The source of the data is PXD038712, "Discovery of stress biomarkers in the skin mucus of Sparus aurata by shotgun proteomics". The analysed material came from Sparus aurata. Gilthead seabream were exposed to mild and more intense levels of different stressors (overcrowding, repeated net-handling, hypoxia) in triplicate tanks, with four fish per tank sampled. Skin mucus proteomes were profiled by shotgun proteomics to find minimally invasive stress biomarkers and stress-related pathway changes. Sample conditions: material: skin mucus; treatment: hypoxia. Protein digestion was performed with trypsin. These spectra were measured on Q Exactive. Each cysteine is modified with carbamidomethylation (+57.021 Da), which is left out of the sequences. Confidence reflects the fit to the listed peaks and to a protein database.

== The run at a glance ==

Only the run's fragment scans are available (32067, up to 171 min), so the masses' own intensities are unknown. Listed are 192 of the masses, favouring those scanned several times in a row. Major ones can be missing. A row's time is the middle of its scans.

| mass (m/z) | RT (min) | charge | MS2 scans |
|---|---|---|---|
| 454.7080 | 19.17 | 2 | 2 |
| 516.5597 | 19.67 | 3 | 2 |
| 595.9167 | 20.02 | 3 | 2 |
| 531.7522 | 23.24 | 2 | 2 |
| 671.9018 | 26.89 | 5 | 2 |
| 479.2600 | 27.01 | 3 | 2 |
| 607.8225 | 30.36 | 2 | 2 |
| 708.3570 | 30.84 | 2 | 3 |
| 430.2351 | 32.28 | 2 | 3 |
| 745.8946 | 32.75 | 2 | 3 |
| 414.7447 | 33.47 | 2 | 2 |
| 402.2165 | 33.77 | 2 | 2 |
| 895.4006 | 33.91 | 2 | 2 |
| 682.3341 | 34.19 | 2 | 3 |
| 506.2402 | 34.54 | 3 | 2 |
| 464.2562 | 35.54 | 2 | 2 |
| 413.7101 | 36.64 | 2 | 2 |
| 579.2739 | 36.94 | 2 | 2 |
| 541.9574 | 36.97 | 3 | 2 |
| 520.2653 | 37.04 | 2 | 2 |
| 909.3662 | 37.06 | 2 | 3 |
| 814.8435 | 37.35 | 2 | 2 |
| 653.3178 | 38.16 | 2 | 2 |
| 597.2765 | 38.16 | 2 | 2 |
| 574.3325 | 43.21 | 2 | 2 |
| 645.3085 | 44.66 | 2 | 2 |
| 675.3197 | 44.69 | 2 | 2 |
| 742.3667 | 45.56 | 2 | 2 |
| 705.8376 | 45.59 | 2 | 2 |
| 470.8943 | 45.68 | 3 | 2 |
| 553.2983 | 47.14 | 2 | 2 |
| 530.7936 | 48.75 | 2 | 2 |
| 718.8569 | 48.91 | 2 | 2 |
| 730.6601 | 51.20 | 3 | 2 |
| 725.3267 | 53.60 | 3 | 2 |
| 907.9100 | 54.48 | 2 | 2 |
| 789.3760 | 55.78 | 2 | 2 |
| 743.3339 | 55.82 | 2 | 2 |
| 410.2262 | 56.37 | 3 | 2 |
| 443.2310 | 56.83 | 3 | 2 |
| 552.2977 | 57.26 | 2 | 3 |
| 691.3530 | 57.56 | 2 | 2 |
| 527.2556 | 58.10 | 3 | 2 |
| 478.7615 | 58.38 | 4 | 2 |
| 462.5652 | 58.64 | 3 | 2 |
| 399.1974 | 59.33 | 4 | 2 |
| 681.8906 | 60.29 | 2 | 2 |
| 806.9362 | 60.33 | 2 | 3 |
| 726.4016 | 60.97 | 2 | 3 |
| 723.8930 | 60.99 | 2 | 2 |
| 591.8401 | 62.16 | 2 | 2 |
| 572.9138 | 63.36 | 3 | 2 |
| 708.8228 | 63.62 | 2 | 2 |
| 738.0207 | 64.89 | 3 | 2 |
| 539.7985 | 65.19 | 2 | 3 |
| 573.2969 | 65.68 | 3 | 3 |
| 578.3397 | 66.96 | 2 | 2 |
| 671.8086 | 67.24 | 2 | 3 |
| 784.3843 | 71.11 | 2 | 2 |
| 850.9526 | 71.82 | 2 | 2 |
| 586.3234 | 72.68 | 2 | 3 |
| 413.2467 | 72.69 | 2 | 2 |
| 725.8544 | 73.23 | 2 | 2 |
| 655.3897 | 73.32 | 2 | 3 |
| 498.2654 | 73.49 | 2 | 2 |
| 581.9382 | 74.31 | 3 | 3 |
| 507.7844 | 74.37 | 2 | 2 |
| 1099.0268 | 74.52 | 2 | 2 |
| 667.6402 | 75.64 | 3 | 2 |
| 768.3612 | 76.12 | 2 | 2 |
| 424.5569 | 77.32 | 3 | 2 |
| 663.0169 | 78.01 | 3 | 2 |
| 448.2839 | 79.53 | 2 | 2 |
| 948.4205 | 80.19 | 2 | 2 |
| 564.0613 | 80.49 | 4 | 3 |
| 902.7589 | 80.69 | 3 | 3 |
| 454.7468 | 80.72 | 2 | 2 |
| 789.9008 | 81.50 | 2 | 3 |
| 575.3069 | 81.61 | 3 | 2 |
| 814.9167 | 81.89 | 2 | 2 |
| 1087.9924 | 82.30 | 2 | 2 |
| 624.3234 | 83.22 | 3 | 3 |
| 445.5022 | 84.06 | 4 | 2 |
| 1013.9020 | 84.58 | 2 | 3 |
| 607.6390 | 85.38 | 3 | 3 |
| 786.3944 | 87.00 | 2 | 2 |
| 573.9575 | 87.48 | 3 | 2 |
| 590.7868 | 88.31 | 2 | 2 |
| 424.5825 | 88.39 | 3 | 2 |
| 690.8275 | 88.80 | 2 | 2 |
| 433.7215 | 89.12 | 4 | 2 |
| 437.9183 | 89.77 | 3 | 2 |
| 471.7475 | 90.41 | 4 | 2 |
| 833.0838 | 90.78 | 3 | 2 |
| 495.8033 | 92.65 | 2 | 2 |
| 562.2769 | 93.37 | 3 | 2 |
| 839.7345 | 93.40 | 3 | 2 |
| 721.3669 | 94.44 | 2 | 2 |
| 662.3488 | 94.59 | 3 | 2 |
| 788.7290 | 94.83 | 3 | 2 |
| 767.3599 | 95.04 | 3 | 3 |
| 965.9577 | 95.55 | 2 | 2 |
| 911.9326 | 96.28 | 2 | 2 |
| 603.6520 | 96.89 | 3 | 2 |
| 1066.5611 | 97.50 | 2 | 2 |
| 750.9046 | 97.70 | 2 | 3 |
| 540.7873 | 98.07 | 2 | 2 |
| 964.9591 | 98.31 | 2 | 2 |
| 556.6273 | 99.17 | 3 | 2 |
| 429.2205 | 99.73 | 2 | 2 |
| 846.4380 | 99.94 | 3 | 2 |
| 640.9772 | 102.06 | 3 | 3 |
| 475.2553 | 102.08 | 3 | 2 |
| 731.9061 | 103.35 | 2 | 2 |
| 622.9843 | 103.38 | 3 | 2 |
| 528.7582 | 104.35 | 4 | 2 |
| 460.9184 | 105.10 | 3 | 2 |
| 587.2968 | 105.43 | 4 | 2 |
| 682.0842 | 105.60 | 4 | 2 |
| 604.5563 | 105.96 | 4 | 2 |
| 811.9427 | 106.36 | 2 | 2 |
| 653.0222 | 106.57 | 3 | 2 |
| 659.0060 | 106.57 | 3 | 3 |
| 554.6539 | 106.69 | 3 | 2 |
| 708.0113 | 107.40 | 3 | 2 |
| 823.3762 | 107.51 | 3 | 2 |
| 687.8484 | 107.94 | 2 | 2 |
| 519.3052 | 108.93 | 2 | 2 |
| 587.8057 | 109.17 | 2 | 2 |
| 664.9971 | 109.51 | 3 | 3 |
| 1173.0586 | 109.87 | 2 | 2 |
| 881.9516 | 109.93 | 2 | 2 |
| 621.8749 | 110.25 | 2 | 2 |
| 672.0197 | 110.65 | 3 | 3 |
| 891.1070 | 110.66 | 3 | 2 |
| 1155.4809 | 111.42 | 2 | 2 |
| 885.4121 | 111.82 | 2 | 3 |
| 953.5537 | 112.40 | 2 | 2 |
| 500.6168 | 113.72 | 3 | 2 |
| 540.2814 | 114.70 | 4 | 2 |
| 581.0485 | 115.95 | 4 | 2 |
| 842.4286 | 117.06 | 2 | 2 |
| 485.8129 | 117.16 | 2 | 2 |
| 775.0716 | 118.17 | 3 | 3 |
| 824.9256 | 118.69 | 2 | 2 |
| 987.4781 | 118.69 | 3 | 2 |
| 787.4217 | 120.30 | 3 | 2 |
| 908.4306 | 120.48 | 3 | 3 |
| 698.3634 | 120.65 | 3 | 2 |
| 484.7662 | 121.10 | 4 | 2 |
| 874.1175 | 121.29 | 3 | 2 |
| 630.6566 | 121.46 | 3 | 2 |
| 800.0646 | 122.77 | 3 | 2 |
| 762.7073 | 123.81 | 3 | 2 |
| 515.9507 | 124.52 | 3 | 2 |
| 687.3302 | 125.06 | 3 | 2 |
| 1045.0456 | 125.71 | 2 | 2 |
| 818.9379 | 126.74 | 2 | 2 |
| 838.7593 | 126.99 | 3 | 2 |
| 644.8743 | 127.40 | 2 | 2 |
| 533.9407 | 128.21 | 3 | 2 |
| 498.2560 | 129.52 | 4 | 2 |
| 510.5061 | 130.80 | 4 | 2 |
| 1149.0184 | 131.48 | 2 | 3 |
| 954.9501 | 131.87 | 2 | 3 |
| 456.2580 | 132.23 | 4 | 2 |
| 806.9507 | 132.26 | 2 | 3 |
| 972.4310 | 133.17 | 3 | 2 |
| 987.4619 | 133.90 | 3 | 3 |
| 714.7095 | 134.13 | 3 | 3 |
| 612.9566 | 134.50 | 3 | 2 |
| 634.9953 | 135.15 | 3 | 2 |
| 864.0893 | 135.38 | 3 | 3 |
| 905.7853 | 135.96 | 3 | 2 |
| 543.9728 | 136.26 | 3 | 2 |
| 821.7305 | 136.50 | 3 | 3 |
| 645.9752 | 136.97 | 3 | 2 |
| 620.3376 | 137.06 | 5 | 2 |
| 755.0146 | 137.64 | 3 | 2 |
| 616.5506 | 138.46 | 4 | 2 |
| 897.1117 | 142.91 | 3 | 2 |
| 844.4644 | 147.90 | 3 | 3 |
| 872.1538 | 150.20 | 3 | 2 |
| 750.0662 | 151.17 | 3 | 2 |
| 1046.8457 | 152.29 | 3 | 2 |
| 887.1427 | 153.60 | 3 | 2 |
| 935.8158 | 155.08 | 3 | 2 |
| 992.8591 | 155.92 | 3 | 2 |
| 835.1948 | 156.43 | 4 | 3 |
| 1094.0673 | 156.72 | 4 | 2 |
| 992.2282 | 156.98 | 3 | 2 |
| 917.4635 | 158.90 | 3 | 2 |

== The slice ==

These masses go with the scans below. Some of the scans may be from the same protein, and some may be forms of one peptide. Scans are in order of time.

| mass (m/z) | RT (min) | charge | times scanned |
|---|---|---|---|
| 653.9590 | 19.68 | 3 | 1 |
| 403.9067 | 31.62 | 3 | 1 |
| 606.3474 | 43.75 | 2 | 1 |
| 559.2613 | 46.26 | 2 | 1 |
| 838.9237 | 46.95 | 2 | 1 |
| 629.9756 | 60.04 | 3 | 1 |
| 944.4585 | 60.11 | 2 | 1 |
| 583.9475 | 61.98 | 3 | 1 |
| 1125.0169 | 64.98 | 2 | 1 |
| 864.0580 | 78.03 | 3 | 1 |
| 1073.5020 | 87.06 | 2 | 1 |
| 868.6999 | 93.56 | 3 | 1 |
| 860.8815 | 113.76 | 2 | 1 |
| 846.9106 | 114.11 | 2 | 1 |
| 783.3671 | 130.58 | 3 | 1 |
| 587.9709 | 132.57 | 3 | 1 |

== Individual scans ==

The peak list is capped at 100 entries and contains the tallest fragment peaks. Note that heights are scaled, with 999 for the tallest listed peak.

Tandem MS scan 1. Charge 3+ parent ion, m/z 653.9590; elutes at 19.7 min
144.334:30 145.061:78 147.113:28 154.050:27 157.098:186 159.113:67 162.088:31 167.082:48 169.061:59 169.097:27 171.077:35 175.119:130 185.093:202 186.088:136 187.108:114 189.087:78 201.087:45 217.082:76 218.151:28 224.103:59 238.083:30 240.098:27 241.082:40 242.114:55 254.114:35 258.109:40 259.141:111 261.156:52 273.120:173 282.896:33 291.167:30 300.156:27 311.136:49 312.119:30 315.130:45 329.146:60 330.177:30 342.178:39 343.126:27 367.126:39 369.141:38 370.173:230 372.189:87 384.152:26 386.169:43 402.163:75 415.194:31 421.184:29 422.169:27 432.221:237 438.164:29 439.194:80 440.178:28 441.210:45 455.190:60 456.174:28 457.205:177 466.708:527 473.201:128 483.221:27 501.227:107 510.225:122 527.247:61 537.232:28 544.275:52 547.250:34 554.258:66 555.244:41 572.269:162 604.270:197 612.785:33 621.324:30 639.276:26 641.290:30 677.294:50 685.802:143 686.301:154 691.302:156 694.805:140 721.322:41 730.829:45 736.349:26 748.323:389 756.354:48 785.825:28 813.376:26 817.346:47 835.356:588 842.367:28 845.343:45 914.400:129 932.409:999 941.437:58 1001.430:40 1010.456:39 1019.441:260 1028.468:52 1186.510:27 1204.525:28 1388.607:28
Fragment matches: 932.409 y9+, 835.356 y8+, 466.708 y9++, 748.323 y7+, 1019.441 y10+, 432.221 y3+, 370.173 internal PSGQ, 185.093 internal PS, 604.270 y5+, 157.098 internal PS-CO, 457.205 internal PSGQS, 273.120 internal SGQ, 572.269 b6+, 691.302 y6+, 686.301 y14-H2O++ isotope, 685.802 y14-H2O++, 694.805 y14++, 186.088 internal GQ, 175.119 y1+, 914.400 y9-H2O+, 510.225 y10++, 187.108 b2+, 501.227 b5+, 372.189 b4+, 145.061 internal SG, 402.163 internal SGQE, 159.113 a2+, 554.258 b6-H2O+, 329.146 internal QEA, 224.103 internal PSG-H2O, 941.437 b10+, 242.114 internal PSG, 544.275 a6+, 1028.468 b11+, 311.136 internal QEA-H2O, 756.354 b8+, 167.082 internal PS-H2O, 817.346 y8-H2O+, 315.130 internal GQE, 201.087 internal EA, 386.169 internal GQEA, 721.322 y15-H2O++, 555.244 b6-NH3+, 258.109 internal QE, 1001.430 y10-H2O+, 1010.456 b11-H2O+, 547.250 y4+, 415.194 y3-NH3+, 1388.607 y14+, 1204.525 y12+, 483.221 b5-H2O+, 1186.510 y12-H2O+, 240.098 internal QE-H2O, 169.097 b2-H2O+, 813.376 b9+
Likeliest peptide: VSGQEAPSGQSPSGSGDQER (almost certain, 99%)
Source protein: N-terminal amino-acid N(alpha)-acetyltransferase NatA (NAA10, A0A671XQ41)

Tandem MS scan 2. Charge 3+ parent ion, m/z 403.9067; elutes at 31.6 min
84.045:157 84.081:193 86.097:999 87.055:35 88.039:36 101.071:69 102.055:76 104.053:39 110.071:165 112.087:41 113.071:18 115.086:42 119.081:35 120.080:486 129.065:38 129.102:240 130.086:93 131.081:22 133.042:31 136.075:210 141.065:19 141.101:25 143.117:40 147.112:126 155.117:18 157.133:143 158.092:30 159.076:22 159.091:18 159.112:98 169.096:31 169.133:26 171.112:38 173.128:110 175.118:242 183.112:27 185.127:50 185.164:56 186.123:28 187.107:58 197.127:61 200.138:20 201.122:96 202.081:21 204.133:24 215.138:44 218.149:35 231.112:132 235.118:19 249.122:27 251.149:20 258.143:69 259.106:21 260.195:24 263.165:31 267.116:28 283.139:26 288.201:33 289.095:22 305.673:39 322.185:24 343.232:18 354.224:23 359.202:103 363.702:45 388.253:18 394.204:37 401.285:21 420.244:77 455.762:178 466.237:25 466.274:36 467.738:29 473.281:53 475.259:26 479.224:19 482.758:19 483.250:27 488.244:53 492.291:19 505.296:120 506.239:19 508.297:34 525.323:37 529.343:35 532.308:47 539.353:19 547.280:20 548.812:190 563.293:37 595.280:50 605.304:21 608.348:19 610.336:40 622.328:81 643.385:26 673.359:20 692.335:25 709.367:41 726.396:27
Fragment matches: 86.097 immonium L/I, 175.118 y1+, 548.812 y10++, 455.762 y8++, 505.296 y9++, 173.128 a2+, 201.122 b2+, 420.244 y7++, 258.143 internal SVA, 363.702 y6++, 112.087 immonium R-NH3, 709.367 y6-NH3+, 525.323 y4+, 87.055 immonium N, 508.297 y4-NH3+, 263.165 y4++, 158.092 y1-NH3+, 726.396 y6+, 183.112 b2-H2O+
Likeliest peptide: ISVAISNPPRR (almost certain, 99%)
Source protein: Spliceosome associated factor 3, U4/U6 recycling protein (SART3, A0A671X2E6)

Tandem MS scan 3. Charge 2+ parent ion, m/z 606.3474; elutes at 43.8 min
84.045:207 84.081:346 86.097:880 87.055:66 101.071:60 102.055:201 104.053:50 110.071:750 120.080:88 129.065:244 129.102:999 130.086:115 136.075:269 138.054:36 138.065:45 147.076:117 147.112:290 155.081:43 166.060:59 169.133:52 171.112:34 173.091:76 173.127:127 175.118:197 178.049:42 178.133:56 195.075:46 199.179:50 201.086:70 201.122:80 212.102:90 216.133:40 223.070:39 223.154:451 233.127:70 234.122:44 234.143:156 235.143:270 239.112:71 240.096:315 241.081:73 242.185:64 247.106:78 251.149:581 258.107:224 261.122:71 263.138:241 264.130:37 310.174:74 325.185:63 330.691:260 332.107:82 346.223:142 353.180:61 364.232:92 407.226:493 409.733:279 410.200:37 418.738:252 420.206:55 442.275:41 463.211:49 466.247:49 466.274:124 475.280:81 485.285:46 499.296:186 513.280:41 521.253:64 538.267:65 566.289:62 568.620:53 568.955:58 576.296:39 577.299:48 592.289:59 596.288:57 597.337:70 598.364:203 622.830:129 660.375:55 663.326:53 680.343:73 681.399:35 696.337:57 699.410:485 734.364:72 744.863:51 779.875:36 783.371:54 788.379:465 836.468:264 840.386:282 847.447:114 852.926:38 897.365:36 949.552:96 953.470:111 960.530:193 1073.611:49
Fragment matches: 86.097 immonium L/I, 110.071 immonium H, 699.410 y7+, 409.733 y8-H2O++, 235.143 a2+, 136.075 immonium Y, 836.468 y8+, 418.738 y8++, 263.138 b2+, 598.364 y6+, 175.118 y1+, 499.296 y5+, 466.274 y9-H2O++, 949.552 y9+, 475.280 y9++, 597.337 parent-H2O++, 325.185 internal GPVA, 485.285 a4+, 513.280 b4+, 442.275 y4+, 681.399 y7-H2O+
Likeliest peptide: YVIHTVGPVAR (almost certain, 98%)
Source protein: Mono-ADP ribosylhydrolase 2 (macrod2, A0A671YPJ0)

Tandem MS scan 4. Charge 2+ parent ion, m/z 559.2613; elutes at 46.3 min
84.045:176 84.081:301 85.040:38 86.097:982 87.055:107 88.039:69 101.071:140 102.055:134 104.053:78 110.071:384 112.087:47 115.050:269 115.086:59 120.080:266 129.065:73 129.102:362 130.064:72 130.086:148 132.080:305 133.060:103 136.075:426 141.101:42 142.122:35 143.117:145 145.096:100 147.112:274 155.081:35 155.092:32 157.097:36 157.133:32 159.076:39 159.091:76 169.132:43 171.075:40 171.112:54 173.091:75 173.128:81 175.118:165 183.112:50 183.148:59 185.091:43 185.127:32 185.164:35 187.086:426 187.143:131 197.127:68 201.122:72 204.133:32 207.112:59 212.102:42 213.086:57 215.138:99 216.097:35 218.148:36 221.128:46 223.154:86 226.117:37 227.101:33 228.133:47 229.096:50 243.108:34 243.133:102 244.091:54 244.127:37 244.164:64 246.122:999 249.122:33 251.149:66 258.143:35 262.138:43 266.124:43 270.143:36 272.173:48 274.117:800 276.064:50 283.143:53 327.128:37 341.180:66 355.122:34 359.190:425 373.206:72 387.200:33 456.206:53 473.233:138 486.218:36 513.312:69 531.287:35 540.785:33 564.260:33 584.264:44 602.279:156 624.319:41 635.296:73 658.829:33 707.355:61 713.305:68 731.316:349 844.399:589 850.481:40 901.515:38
Fragment matches: 246.122 a2+, 86.097 immonium L/I, 274.117 b2+, 844.399 y7+, 359.190 y3+, 129.102 y1-H2O+, 731.316 y6+, 84.081 immonium K-NH3, 147.112 y1+, 84.045 immonium E-H2O, 602.279 y5+, 130.086 y1-NH3+, 473.233 y4+, 102.055 immonium E, 87.055 immonium N, 243.133 internal IE, 215.138 internal IE-CO, 159.091 immonium W, 88.039 immonium D, 713.305 y6-H2O+, 341.180 y3-H2O+, 213.086 internal PD, 244.091 internal EN, 456.206 y4-NH3+, 584.264 y5-H2O+, 262.138 y2+, 185.091 internal PD-CO, 212.102 internal NP, 244.127 y2-H2O+, 327.128 internal NPD, 486.218 internal IEEN, 216.097 internal EN-CO, 387.200 b3+
Likeliest peptide: SWIEENPDK (almost certain, 99%)
Source protein: Mono-ADP ribosylhydrolase 2 (macrod2, A0A671YPJ0)

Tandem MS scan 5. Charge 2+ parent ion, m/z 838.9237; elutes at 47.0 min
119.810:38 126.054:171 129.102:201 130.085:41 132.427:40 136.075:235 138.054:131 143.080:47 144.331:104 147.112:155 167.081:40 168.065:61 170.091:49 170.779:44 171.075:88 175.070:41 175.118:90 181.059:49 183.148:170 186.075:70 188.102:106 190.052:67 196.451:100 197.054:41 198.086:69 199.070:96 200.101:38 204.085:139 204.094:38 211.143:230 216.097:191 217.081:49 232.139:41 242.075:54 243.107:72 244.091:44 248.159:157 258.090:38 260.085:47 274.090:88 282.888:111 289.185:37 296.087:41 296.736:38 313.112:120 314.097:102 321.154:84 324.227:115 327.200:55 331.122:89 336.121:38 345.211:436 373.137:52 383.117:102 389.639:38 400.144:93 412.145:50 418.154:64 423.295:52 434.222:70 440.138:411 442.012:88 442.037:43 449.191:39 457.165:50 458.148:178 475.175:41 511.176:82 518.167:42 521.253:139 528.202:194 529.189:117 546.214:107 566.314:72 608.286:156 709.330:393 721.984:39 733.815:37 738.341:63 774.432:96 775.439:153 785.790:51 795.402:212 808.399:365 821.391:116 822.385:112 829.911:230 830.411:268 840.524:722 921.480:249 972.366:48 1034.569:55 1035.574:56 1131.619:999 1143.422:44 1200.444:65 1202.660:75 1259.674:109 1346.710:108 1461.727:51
Fragment matches: 1131.619 y11+, 709.330 y7+, 808.399 y8+, 830.411 parent-H2O++ isotope, 921.480 y9+, 829.911 parent-H2O++, 211.143 internal PI, 129.102 y1-H2O+, 528.202 b6-H2O+, 216.097 b2+, 458.148 b5-NH3+, 183.148 internal PI-CO, 248.159 y2+, 608.286 y6+, 147.112 y1+, 521.253 y5+, 313.112 b3-H2O+, 529.189 b6-NH3+, 324.227 internal PII, 1259.674 y13+, 1346.710 y14+, 546.214 b6+, 188.102 a2+, 314.097 b3-NH3+, 199.070 b2-NH3+, 400.144 b4-H2O+, 331.122 b3+, 1202.660 y12+, 566.314 y11++, 434.222 y4+, 198.086 b2-H2O+, 418.154 b4+, 738.341 b8-H2O+, 1035.574 y10+ isotope, 1034.569 y10+, 242.075 internal DSG-H2O, 423.295 internal PIIV, 1461.727 y15+, 457.165 b5-H2O+, 260.085 internal DSG, 130.085 y1-NH3+, 475.175 b5+, 175.070 internal SS
Likeliest peptide: QSDSGAPIIVTSSGETK (almost certain, 99%)
Source protein: TOX high mobility group box family member 4 b (tox4b, A0A671XK88)

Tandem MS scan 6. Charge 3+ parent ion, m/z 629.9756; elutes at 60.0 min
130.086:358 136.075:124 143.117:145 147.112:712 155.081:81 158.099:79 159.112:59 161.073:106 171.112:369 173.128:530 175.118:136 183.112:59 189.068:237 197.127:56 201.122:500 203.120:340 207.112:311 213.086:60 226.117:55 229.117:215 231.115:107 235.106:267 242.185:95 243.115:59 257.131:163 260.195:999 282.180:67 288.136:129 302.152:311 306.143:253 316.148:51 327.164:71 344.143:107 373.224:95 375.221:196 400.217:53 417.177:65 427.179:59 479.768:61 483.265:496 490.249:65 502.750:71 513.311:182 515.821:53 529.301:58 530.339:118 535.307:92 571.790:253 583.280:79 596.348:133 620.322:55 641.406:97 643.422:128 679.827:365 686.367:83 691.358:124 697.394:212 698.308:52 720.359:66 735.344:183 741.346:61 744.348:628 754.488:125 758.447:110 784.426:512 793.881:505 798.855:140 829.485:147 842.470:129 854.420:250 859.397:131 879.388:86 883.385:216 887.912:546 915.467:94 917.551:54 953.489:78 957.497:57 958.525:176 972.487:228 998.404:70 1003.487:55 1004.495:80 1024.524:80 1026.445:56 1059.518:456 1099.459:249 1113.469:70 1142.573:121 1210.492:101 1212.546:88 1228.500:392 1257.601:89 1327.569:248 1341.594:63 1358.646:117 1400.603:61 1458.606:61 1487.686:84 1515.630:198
Fragment matches: 260.195 y2+, 147.112 y1+, 744.348 y13++, 887.912 y16++, 793.881 y14++, 171.112 b2+, 679.827 y12++, 130.086 y1-NH3+, 302.152 b3+, 571.790 y10++, 375.221 y3+, 735.344 y13-H2O++, 143.117 a2+, 859.397 y15++, 842.470 y7+, 288.136 internal GMV, 1142.573 y10+, 1358.646 y12+, 344.143 internal DDI, 242.185 y2-H2O+, 1257.601 y11+, 1487.686 y13+, 686.367 y6+, 417.177 internal GMVE, 490.249 y4+, 427.179 internal PVDD, 957.497 y8+
Likeliest peptide: IGMVETDGQDRPVDDIK (almost certain, 99%)
Source protein: Peptidyl-prolyl cis-trans isomerase (PPIL1, A0A671XT14)
Apparently also in the isolation window: SFAVYAATATEK (2+), giving 235.106 b2+, 306.143 b3+, 620.322 y6+, 691.358 y7+, 854.420 y8+, 953.489 y9+, 1024.524 y10+

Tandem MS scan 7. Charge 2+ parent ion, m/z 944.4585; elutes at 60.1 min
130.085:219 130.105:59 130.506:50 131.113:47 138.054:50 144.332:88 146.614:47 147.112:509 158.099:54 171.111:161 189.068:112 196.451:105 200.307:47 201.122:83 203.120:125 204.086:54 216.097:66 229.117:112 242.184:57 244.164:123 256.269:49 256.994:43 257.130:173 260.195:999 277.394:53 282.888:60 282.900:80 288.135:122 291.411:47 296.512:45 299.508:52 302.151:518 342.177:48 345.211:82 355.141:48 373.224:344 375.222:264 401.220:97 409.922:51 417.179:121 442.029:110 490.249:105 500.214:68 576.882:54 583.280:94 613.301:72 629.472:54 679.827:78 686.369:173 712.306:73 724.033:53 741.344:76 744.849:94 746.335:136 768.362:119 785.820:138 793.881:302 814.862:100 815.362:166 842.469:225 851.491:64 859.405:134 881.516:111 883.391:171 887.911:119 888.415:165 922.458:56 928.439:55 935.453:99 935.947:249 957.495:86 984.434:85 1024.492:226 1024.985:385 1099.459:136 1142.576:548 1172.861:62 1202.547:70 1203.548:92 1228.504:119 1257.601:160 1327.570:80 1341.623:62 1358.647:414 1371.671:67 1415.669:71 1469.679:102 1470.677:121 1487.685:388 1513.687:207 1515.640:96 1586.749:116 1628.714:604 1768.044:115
Same neutral mass as scan 6, at another charge and at about the same time. Shared peaks include scan 6's y10+, y11+, y12+, y12++, y13+, y14++, y15++ and y16++.
Fragment matches: 260.195 y2+, 1628.714 b15+, 1142.576 y10+, 302.151 b3+, 147.112 y1+, 1358.647 y12+, 1487.685 y13+, 373.224 a4+, 793.881 y14++, 375.222 y3+, 935.947 parent-NH3++, 842.469 y7+, 130.085 y1-NH3+, 1513.687 b14+, 686.369 y6+, 815.362 b15++ isotope, 888.415 y16++ isotope, 171.111 b2+, 1257.601 y11+, 746.335 b7+, 859.405 y15++, 288.135 internal GMV, 417.179 internal GMVE, 1470.677 y13-H2O+ isotope, 887.911 y16++, 1586.749 y14+, 189.068 internal GM, 229.117 internal VE, 490.249 y4+, 1469.679 y13-H2O+, 814.862 b15++, 935.453 parent-H2O++, 401.220 b4+, 1203.548 b11+ isotope, 957.495 y8+, 201.122 internal VE-CO, 679.827 y12++, 613.301 b6-H2O+, 1202.547 b11+, 1341.623 y12-NH3+, 242.184 y2-H2O+
Likeliest peptide: IGMVETDGQDRPVDDIK (almost certain, 99%)
Source protein: Peptidyl-prolyl cis-trans isomerase (PPIL1, A0A671XT14)

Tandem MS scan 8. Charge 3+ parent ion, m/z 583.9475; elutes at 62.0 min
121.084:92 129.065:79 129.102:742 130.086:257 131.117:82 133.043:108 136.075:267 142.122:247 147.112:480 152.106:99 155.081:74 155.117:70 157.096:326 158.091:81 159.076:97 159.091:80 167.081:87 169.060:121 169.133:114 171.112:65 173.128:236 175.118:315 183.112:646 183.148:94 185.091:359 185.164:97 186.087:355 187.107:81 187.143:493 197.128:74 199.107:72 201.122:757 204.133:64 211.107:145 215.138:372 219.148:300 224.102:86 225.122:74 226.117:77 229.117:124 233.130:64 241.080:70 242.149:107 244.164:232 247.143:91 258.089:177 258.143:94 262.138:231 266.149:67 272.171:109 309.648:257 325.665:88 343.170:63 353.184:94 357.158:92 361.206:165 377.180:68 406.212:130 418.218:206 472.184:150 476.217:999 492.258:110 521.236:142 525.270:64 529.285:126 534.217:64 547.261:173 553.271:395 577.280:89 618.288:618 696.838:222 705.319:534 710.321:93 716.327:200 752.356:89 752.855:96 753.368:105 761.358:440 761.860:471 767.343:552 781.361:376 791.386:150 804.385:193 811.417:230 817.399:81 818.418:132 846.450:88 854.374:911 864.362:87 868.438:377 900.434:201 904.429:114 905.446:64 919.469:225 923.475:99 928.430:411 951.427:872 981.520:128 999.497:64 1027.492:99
Fragment matches: 201.122 a2+, 129.102 y1-H2O+, 618.288 y5+, 705.319 y6+, 147.112 y1+, 761.860 y13++ isotope, 761.358 y13++, 928.430 b8-H2O+, 553.271 b5-H2O+, 781.361 b7-H2O+, 309.648 y5++, 130.086 y1-NH3+, 262.138 y2+, 696.838 y12++, 804.385 y7+, 361.206 y3+, 472.184 internal PCVD, 211.107 b2-H2O+, 521.236 y4+, 229.117 b2+, 133.043 immonium C(cam), 1027.492 b9-H2O+, 752.855 y13-H2O++ isotope, 357.158 internal PCV, 752.356 y13-H2O++, 325.665 b6-H2O++, 343.170 internal EGR
Likeliest peptide: EVEGRPMFVSPCVDK (almost certain, 99%)
Source protein: Spliceosome associated factor 3, U4/U6 recycling protein (SART3, A0A671X2E6)

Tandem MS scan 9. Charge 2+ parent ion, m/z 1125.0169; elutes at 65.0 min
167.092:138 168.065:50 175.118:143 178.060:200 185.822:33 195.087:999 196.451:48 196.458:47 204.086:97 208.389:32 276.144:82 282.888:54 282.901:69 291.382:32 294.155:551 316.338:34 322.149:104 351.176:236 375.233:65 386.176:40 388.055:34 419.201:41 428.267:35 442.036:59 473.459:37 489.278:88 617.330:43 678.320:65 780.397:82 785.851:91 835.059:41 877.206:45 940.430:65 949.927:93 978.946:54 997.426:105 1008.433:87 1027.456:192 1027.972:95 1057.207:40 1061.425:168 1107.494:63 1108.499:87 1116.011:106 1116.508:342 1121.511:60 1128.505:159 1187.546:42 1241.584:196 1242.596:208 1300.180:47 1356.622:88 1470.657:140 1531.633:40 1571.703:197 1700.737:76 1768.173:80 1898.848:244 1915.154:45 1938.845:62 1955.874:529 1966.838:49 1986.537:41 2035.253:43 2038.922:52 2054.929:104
Fragment matches: 195.087 b2+, 294.155 b3+, 1955.874 y17+, 1116.508 parent-NH3++, 1898.848 y16+, 351.176 b4+, 1242.596 y10+ isotope, 1571.703 y13+, 1241.584 y10+, 1027.456 y8+, 1128.505 y9+, 175.118 y1+, 1470.657 y12+, 167.092 a2+, 1116.011 parent-H2O++, 2054.929 y18+, 1027.972 y18++, 949.927 y16++, 1356.622 y11+, 489.278 y4+, 1008.433 b10+, 276.144 b3-H2O+, 780.397 y6+, 1700.737 y14+, 678.320 b7+, 375.233 y3+, 940.430 y7+, 1938.845 y17-NH3+, 1121.511 b11+, 617.330 y5+
Likeliest peptide: GHVGPTETNDLTSCYQNSLR (almost certain, 99%)
Source protein: Mono-ADP ribosylhydrolase 2 (macrod2, A0A671YPJ0)

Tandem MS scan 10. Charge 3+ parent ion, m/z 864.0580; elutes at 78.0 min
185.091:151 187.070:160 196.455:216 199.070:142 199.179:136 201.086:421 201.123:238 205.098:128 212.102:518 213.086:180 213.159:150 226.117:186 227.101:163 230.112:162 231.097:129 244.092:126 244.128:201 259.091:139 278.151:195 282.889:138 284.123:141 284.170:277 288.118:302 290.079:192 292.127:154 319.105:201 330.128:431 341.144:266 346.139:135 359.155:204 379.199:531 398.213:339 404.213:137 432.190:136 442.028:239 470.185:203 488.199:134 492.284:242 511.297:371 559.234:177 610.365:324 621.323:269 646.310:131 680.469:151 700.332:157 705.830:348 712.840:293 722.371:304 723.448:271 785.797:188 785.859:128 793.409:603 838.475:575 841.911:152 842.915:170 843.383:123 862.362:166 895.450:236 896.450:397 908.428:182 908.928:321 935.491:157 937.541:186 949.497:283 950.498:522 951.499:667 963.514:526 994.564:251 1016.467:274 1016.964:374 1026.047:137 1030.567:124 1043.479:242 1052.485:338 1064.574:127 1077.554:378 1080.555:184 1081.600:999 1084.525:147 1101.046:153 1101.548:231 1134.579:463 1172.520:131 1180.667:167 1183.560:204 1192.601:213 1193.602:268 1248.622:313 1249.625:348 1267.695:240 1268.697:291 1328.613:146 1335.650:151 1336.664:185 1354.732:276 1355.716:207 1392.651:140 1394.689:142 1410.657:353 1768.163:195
Fragment matches: 1081.600 y10+, 838.475 y7+, 212.102 b3-H2O+, 330.128 internal AEE, 1016.964 y19++ isotope, 511.297 y4+, 398.213 y3+, 610.365 y5+, 908.928 y17++ isotope, 288.118 internal SAE, 1268.697 y12+ isotope, 284.170 y2+, 1354.732 y13+, 1016.467 y19++, 723.448 y6+, 341.144 b4-H2O+, 994.564 y9+, 1043.479 y20-NH3++, 1267.695 y12+, 359.155 b4+, 470.185 b5-H2O+, 244.128 internal VSG, 226.117 internal VSG-H2O, 937.541 y8+, 908.428 y17++, 559.234 b6+, 1180.667 y11+, 230.112 b3+, 488.199 b5+, 1172.520 y22-NH3++, 1064.574 y10-NH3+
Likeliest peptide: ASAEEASEGCEDSSVSGVDIVLNHK (almost certain, 99%)
Source protein: Translationally-controlled tumor protein homolog (TPT1, A0A671WRH3)

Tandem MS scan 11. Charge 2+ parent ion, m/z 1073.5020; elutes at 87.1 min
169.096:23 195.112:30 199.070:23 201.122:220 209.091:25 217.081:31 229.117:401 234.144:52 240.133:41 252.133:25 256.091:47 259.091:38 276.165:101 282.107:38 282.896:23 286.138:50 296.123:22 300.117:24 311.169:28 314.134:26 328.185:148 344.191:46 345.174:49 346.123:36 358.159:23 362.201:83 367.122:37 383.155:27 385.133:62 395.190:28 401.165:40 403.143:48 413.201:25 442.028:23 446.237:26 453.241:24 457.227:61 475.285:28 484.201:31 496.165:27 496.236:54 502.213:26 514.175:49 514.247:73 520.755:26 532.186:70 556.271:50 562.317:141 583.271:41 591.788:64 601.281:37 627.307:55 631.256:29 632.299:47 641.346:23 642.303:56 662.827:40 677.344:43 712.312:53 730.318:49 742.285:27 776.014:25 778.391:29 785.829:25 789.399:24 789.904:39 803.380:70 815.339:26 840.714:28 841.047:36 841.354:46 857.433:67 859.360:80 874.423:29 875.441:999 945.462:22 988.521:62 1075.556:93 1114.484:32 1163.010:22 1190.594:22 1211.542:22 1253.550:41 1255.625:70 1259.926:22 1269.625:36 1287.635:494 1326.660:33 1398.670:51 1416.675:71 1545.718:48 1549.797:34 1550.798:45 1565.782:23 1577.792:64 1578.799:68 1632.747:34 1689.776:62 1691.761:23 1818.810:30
Fragment matches: 875.441 y8+, 1287.635 y12+, 229.117 b2+, 201.122 a2+, 328.185 b3+, 562.317 y5+, 1075.556 y10+, 362.201 y3+, 859.360 b8+, 514.247 b5+, 1416.675 y13+, 857.433 y8-H2O+, 988.521 y9+, 1689.776 y16+, 457.227 b4+, 642.303 internal PTDSIQ, 496.236 b5-H2O+, 712.312 b7-H2O+, 234.144 y2+, 1398.670 y13-H2O+, 286.138 internal VEG, 345.174 y3-NH3+, 730.318 b7+, 403.143 internal EGSE, 1545.718 y14+, 344.191 y3-H2O+, 841.354 b8-H2O+, 677.344 y6+, 1253.550 b12-H2O+, 583.271 b6-H2O+, 401.165 internal PTDS, 282.107 internal PDS-H2O, 259.091 internal EE, 601.281 b6+, 1269.625 y12-H2O+, 346.123 internal SEE, 1632.747 y15+, 217.081 internal SE, 1818.810 y17+, 778.391 y7+, 475.285 y4+, 314.134 internal PTD, 413.201 internal PDSI, 300.117 internal PDS, 199.070 internal SE-H2O, 296.123 internal PTD-H2O
Likeliest peptide: DLVEGSEEPDSIPTDSIQSK (almost certain, 99%)
Source protein: Mono-ADP ribosylhydrolase 2 (macrod2, A0A671YPJ0)

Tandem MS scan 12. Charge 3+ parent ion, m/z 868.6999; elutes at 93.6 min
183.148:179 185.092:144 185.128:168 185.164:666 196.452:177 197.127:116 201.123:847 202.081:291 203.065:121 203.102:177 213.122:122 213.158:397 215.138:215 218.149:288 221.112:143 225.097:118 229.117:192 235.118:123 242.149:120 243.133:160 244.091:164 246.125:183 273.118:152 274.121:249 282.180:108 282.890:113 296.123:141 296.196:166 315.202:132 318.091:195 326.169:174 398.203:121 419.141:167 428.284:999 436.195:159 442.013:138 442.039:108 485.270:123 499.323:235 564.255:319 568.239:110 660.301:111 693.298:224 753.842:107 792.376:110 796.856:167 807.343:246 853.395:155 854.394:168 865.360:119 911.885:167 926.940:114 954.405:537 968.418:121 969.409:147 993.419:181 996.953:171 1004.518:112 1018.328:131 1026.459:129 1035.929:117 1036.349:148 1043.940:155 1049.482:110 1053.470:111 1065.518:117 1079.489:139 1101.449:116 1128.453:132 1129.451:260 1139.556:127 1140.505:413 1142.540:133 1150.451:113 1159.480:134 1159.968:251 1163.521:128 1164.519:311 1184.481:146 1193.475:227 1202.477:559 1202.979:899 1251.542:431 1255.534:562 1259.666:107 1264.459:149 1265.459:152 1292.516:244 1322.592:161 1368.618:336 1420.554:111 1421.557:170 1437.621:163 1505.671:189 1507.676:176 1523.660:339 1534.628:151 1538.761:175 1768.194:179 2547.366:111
Fragment matches: 1202.979 y20++ isotope, 201.123 b2+, 1255.534 y10+, 1202.477 y20++, 954.405 y7+, 1140.505 y9+, 1368.618 y11+, 564.255 y4+, 274.121 y4-NH3++, 807.343 y6+, 1193.475 y20-H2O++, 693.298 y5+, 318.091 internal SDD, 1505.671 y12+, 993.419 y16++, 796.856 y13++, 911.885 y15++, 419.141 internal SDDT, 436.195 y3+, 1043.940 y17++, 1101.449 y18++, 1150.451 y19-NH3++, 1053.470 y8+
Likeliest peptide: SISDDTYDDSHLDSVFNEQTCR (almost certain, 99%)
Source protein: Uncharacterized protein (A0A671Y567)

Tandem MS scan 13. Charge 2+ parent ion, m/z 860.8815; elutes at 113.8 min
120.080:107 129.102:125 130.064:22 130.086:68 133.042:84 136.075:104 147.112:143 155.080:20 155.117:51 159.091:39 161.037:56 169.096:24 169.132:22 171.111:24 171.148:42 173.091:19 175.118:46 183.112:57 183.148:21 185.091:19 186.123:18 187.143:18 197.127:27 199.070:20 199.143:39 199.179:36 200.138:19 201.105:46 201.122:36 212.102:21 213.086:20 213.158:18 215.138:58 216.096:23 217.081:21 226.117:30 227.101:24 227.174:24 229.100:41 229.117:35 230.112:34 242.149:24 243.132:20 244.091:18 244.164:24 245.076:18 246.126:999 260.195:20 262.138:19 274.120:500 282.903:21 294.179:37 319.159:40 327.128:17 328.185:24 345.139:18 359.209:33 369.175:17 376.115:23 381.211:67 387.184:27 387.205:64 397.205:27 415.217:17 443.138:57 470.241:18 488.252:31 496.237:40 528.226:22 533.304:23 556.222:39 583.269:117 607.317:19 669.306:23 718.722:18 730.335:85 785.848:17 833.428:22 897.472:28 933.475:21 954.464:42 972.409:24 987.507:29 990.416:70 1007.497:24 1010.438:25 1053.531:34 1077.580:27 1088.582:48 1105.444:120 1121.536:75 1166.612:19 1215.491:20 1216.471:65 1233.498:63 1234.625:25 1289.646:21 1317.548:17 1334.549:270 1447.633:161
Fragment matches: 246.126 a2+, 274.120 b2+, 1334.549 y11+, 1447.633 y12+, 147.112 y1+, 129.102 y1-H2O+, 1105.444 y9+, 583.269 y5+, 120.080 immonium F, 730.335 y6+, 133.042 a1+, 990.416 y8+, 130.086 y1-NH3+, 381.211 y3+, 1216.471 y10-NH3+, 387.205 b3+, 1233.498 y10+, 215.138 internal IT, 496.237 y4+, 294.179 y2+, 199.179 internal II-CO, 230.112 internal TQ, 359.209 a3+, 488.252 b4+, 197.127 internal IT-H2O, 972.409 y8-H2O+, 227.174 internal II, 376.115 internal DEM, 216.096 internal QD-CO, 212.102 internal TQ-H2O, 217.081 internal DE-CO, 1215.491 y10-H2O+, 345.139 internal TQD, 245.076 internal DE, 187.143 internal IT-CO, 470.241 b4-H2O+, 244.091 internal QD, 327.128 internal TQD-H2O
Likeliest peptide: CIITQDEMFSDSFK (almost certain, 99%)
Source protein: Translationally-controlled tumor protein homolog (TPT1, A0A671WRH3)

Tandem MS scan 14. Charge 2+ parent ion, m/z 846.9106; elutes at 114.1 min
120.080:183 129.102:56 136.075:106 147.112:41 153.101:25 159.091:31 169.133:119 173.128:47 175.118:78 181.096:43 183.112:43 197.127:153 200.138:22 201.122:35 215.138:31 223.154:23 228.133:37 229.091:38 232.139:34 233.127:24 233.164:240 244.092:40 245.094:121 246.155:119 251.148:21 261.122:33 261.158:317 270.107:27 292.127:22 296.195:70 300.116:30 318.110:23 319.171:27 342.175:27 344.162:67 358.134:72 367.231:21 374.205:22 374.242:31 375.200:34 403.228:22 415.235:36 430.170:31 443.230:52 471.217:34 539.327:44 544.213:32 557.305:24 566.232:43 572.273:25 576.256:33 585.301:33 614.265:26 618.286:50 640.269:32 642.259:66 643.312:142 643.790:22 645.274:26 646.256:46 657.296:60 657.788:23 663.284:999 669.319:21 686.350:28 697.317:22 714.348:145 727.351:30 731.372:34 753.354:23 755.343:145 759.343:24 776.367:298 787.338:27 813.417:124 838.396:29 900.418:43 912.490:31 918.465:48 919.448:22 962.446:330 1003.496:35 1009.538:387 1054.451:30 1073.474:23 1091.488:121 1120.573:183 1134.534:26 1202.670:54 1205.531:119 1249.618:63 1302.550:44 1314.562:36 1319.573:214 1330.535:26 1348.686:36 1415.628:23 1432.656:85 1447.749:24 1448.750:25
Fragment matches: 663.284 y6+, 962.446 y8+, 261.158 b2+, 776.367 y7+, 233.164 a2+, 1319.573 y11+, 120.080 immonium F, 714.348 b6-NH3+, 1091.488 y9+, 1205.531 y10+, 1432.656 y12+, 175.118 y1+, 358.134 internal NNE, 646.256 y6-NH3+, 1302.550 y11-NH3+, 900.418 b7-NH3+, 566.232 y5+, 244.092 internal NE, 229.091 internal NN, 228.133 internal IN, 232.139 y2+, 471.217 internal INNE, 375.200 internal FIN, 731.372 b6+, 585.301 b5-NH3+, 544.213 internal NNEW, 430.170 internal NEW, 374.242 b3+, 159.091 immonium W, 838.396 parent-NH3++, 342.175 internal INN, 319.171 y3+, 645.274 y6-H2O+, 759.343 y7-NH3+, 1073.474 y9-H2O+, 1415.628 y12-NH3+, 200.138 internal IN-CO
Likeliest peptide: IFINNEWLPSCSGR (almost certain, 99%)
Source protein: Aldehyde dehydrogenase 1 family, member A3 (ALDH1A3, A0A671V356)
Apparently also in the isolation window: FNDQHIPDSPYLVPVVAPANDAR (3+), giving 246.155 y2+, 642.259 b5+, 643.312 y6+, 755.343 b6+, 813.417 y8+, 912.490 y9+, 1009.538 y10+, 1054.451 b9+, 1314.562 b11+

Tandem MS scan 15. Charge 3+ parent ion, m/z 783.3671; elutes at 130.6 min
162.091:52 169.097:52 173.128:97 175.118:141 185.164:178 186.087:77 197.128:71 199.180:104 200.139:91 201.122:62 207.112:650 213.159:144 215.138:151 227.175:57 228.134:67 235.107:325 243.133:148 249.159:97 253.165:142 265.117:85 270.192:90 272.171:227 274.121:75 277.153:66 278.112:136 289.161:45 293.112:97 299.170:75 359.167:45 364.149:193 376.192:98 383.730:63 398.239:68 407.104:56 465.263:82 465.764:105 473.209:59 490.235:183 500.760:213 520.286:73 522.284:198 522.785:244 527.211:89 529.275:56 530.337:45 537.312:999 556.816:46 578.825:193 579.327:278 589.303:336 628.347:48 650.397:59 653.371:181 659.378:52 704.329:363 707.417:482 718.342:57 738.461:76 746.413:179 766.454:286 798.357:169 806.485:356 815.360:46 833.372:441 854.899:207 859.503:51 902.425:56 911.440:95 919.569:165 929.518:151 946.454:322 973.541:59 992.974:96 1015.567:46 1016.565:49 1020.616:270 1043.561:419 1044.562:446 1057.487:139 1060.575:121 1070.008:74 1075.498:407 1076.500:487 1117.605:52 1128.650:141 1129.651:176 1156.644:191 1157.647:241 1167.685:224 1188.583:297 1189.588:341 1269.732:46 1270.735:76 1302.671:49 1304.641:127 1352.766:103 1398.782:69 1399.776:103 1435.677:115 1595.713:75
Fragment matches: 207.112 a2+, 235.107 b2+, 854.899 y14++, 364.149 b3+, 746.413 y6+, 798.357 y13++, 1057.487 y17++, 1304.641 y11+, 1060.575 y9+, 1435.677 y12+, 992.974 y16++, 911.440 y15++, 527.211 b4+, 1595.713 y13+, 973.541 y8+, 718.342 y12++, 407.104 internal CMD, 659.378 y5+, 859.503 y7+, 530.337 y4+
Likeliest peptide: SFEYILCMDESNLSELNRK (almost certain, 99%)
Source protein: Low molecular weight phosphotyrosine protein phosphatase (ACP1, A0A671XJT3)

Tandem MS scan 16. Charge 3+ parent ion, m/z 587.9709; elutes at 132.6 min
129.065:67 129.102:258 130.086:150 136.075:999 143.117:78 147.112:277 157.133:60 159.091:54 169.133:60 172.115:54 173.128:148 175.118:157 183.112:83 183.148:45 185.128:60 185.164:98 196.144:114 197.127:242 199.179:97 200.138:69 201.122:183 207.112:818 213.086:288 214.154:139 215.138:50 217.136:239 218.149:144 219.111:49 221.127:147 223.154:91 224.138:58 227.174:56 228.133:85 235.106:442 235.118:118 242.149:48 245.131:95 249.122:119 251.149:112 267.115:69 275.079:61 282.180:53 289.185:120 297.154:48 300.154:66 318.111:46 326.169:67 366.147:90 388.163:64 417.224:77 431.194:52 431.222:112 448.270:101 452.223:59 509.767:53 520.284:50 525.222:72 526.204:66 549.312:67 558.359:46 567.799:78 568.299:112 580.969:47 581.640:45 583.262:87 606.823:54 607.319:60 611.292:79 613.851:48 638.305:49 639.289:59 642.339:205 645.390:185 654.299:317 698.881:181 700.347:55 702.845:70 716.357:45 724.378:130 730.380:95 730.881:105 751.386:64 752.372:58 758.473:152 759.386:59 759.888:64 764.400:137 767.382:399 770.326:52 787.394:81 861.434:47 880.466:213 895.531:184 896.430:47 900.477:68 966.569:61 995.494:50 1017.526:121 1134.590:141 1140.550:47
Fragment matches: 136.075 immonium Y, 207.112 a2+, 235.106 b2+, 147.112 y1+, 129.102 y1-H2O+, 642.339 y13++, 645.390 y7+, 895.531 y9+, 201.122 y2-NH3+, 698.881 y14++, 758.473 y8+, 130.086 y1-NH3+, 218.149 y2+, 764.400 y15++, 289.185 y3+, 448.270 y9++, 366.147 b3+, 200.138 y2-H2O+, 549.312 y11++, 300.154 internal LAD, 966.569 y10+, 607.319 y12++ isotope, 606.823 y12++, 431.194 internal MLAD, 558.359 y6+, 318.111 internal ADM
Likeliest peptide: AYMLADMAHISGLVAAK (almost certain, 99%)
Source protein: Serine hydroxymethyltransferase (SHMT2, A0A671XUY7)
Apparently also in the isolation window: QLLNCLHIIAMYNR (3+), giving 175.118 y1+, 242.149 b2+, 452.223 y3+, 583.262 y4+, 654.299 y5+, 767.382 y6+, 880.466 y7+, 1017.526 y8+

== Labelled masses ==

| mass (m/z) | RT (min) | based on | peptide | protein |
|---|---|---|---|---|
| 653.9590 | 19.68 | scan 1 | VSGQEAPSGQSPSGSGDQER | NAA10 |
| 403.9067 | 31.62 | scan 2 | ISVAISNPPRR | SART3 |
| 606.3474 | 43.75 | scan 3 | YVIHTVGPVAR | macrod2 |
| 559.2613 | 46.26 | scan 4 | SWIEENPDK | macrod2 |
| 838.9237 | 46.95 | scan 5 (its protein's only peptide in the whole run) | QSDSGAPIIVTSSGETK | tox4b (rests on one peptide) |
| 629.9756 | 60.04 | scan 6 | IGMVETDGQDRPVDDIK | PPIL1 |
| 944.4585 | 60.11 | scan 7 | IGMVETDGQDRPVDDIK | PPIL1 |
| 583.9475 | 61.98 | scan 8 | EVEGRPMFVSPCVDK | SART3 |
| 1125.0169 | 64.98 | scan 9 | GHVGPTETNDLTSCYQNSLR | macrod2 |
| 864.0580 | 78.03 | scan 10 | ASAEEASEGCEDSSVSGVDIVLNHK | TPT1 |
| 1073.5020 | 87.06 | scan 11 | DLVEGSEEPDSIPTDSIQSK | macrod2 |
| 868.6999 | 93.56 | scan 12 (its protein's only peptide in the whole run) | SISDDTYDDSHLDSVFNEQTCR | Uncharacterized protein (A0A671Y567) (rests on one peptide) |
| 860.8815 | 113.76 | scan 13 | CIITQDEMFSDSFK | TPT1 |
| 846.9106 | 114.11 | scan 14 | IFINNEWLPSCSGR | ALDH1A3 |
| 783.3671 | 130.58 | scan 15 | SFEYILCMDESNLSELNRK | ACP1 |
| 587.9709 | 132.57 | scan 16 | AYMLADMAHISGLVAAK | SHMT2 |

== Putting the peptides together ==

- Scans 2 and 8: 2 peptides of Spliceosome associated factor 3, U4/U6 recycling protein (SART3, A0A671X2E6). These scans cover residues 751-765 and 853-863 of its 950 residues.
- Scans 3, 4, 9 and 11: 4 peptides of Mono-ADP ribosylhydrolase 2 (macrod2, A0A671YPJ0). These scans cover residues 134-164, 201-209 and 401-420 of its 427 residues.
- Scans 10 and 13: 2 peptides of Translationally-controlled tumor protein homolog (TPT1, A0A671WRH3). These scans cover residues 6-19 and 51-75 of its 170 residues.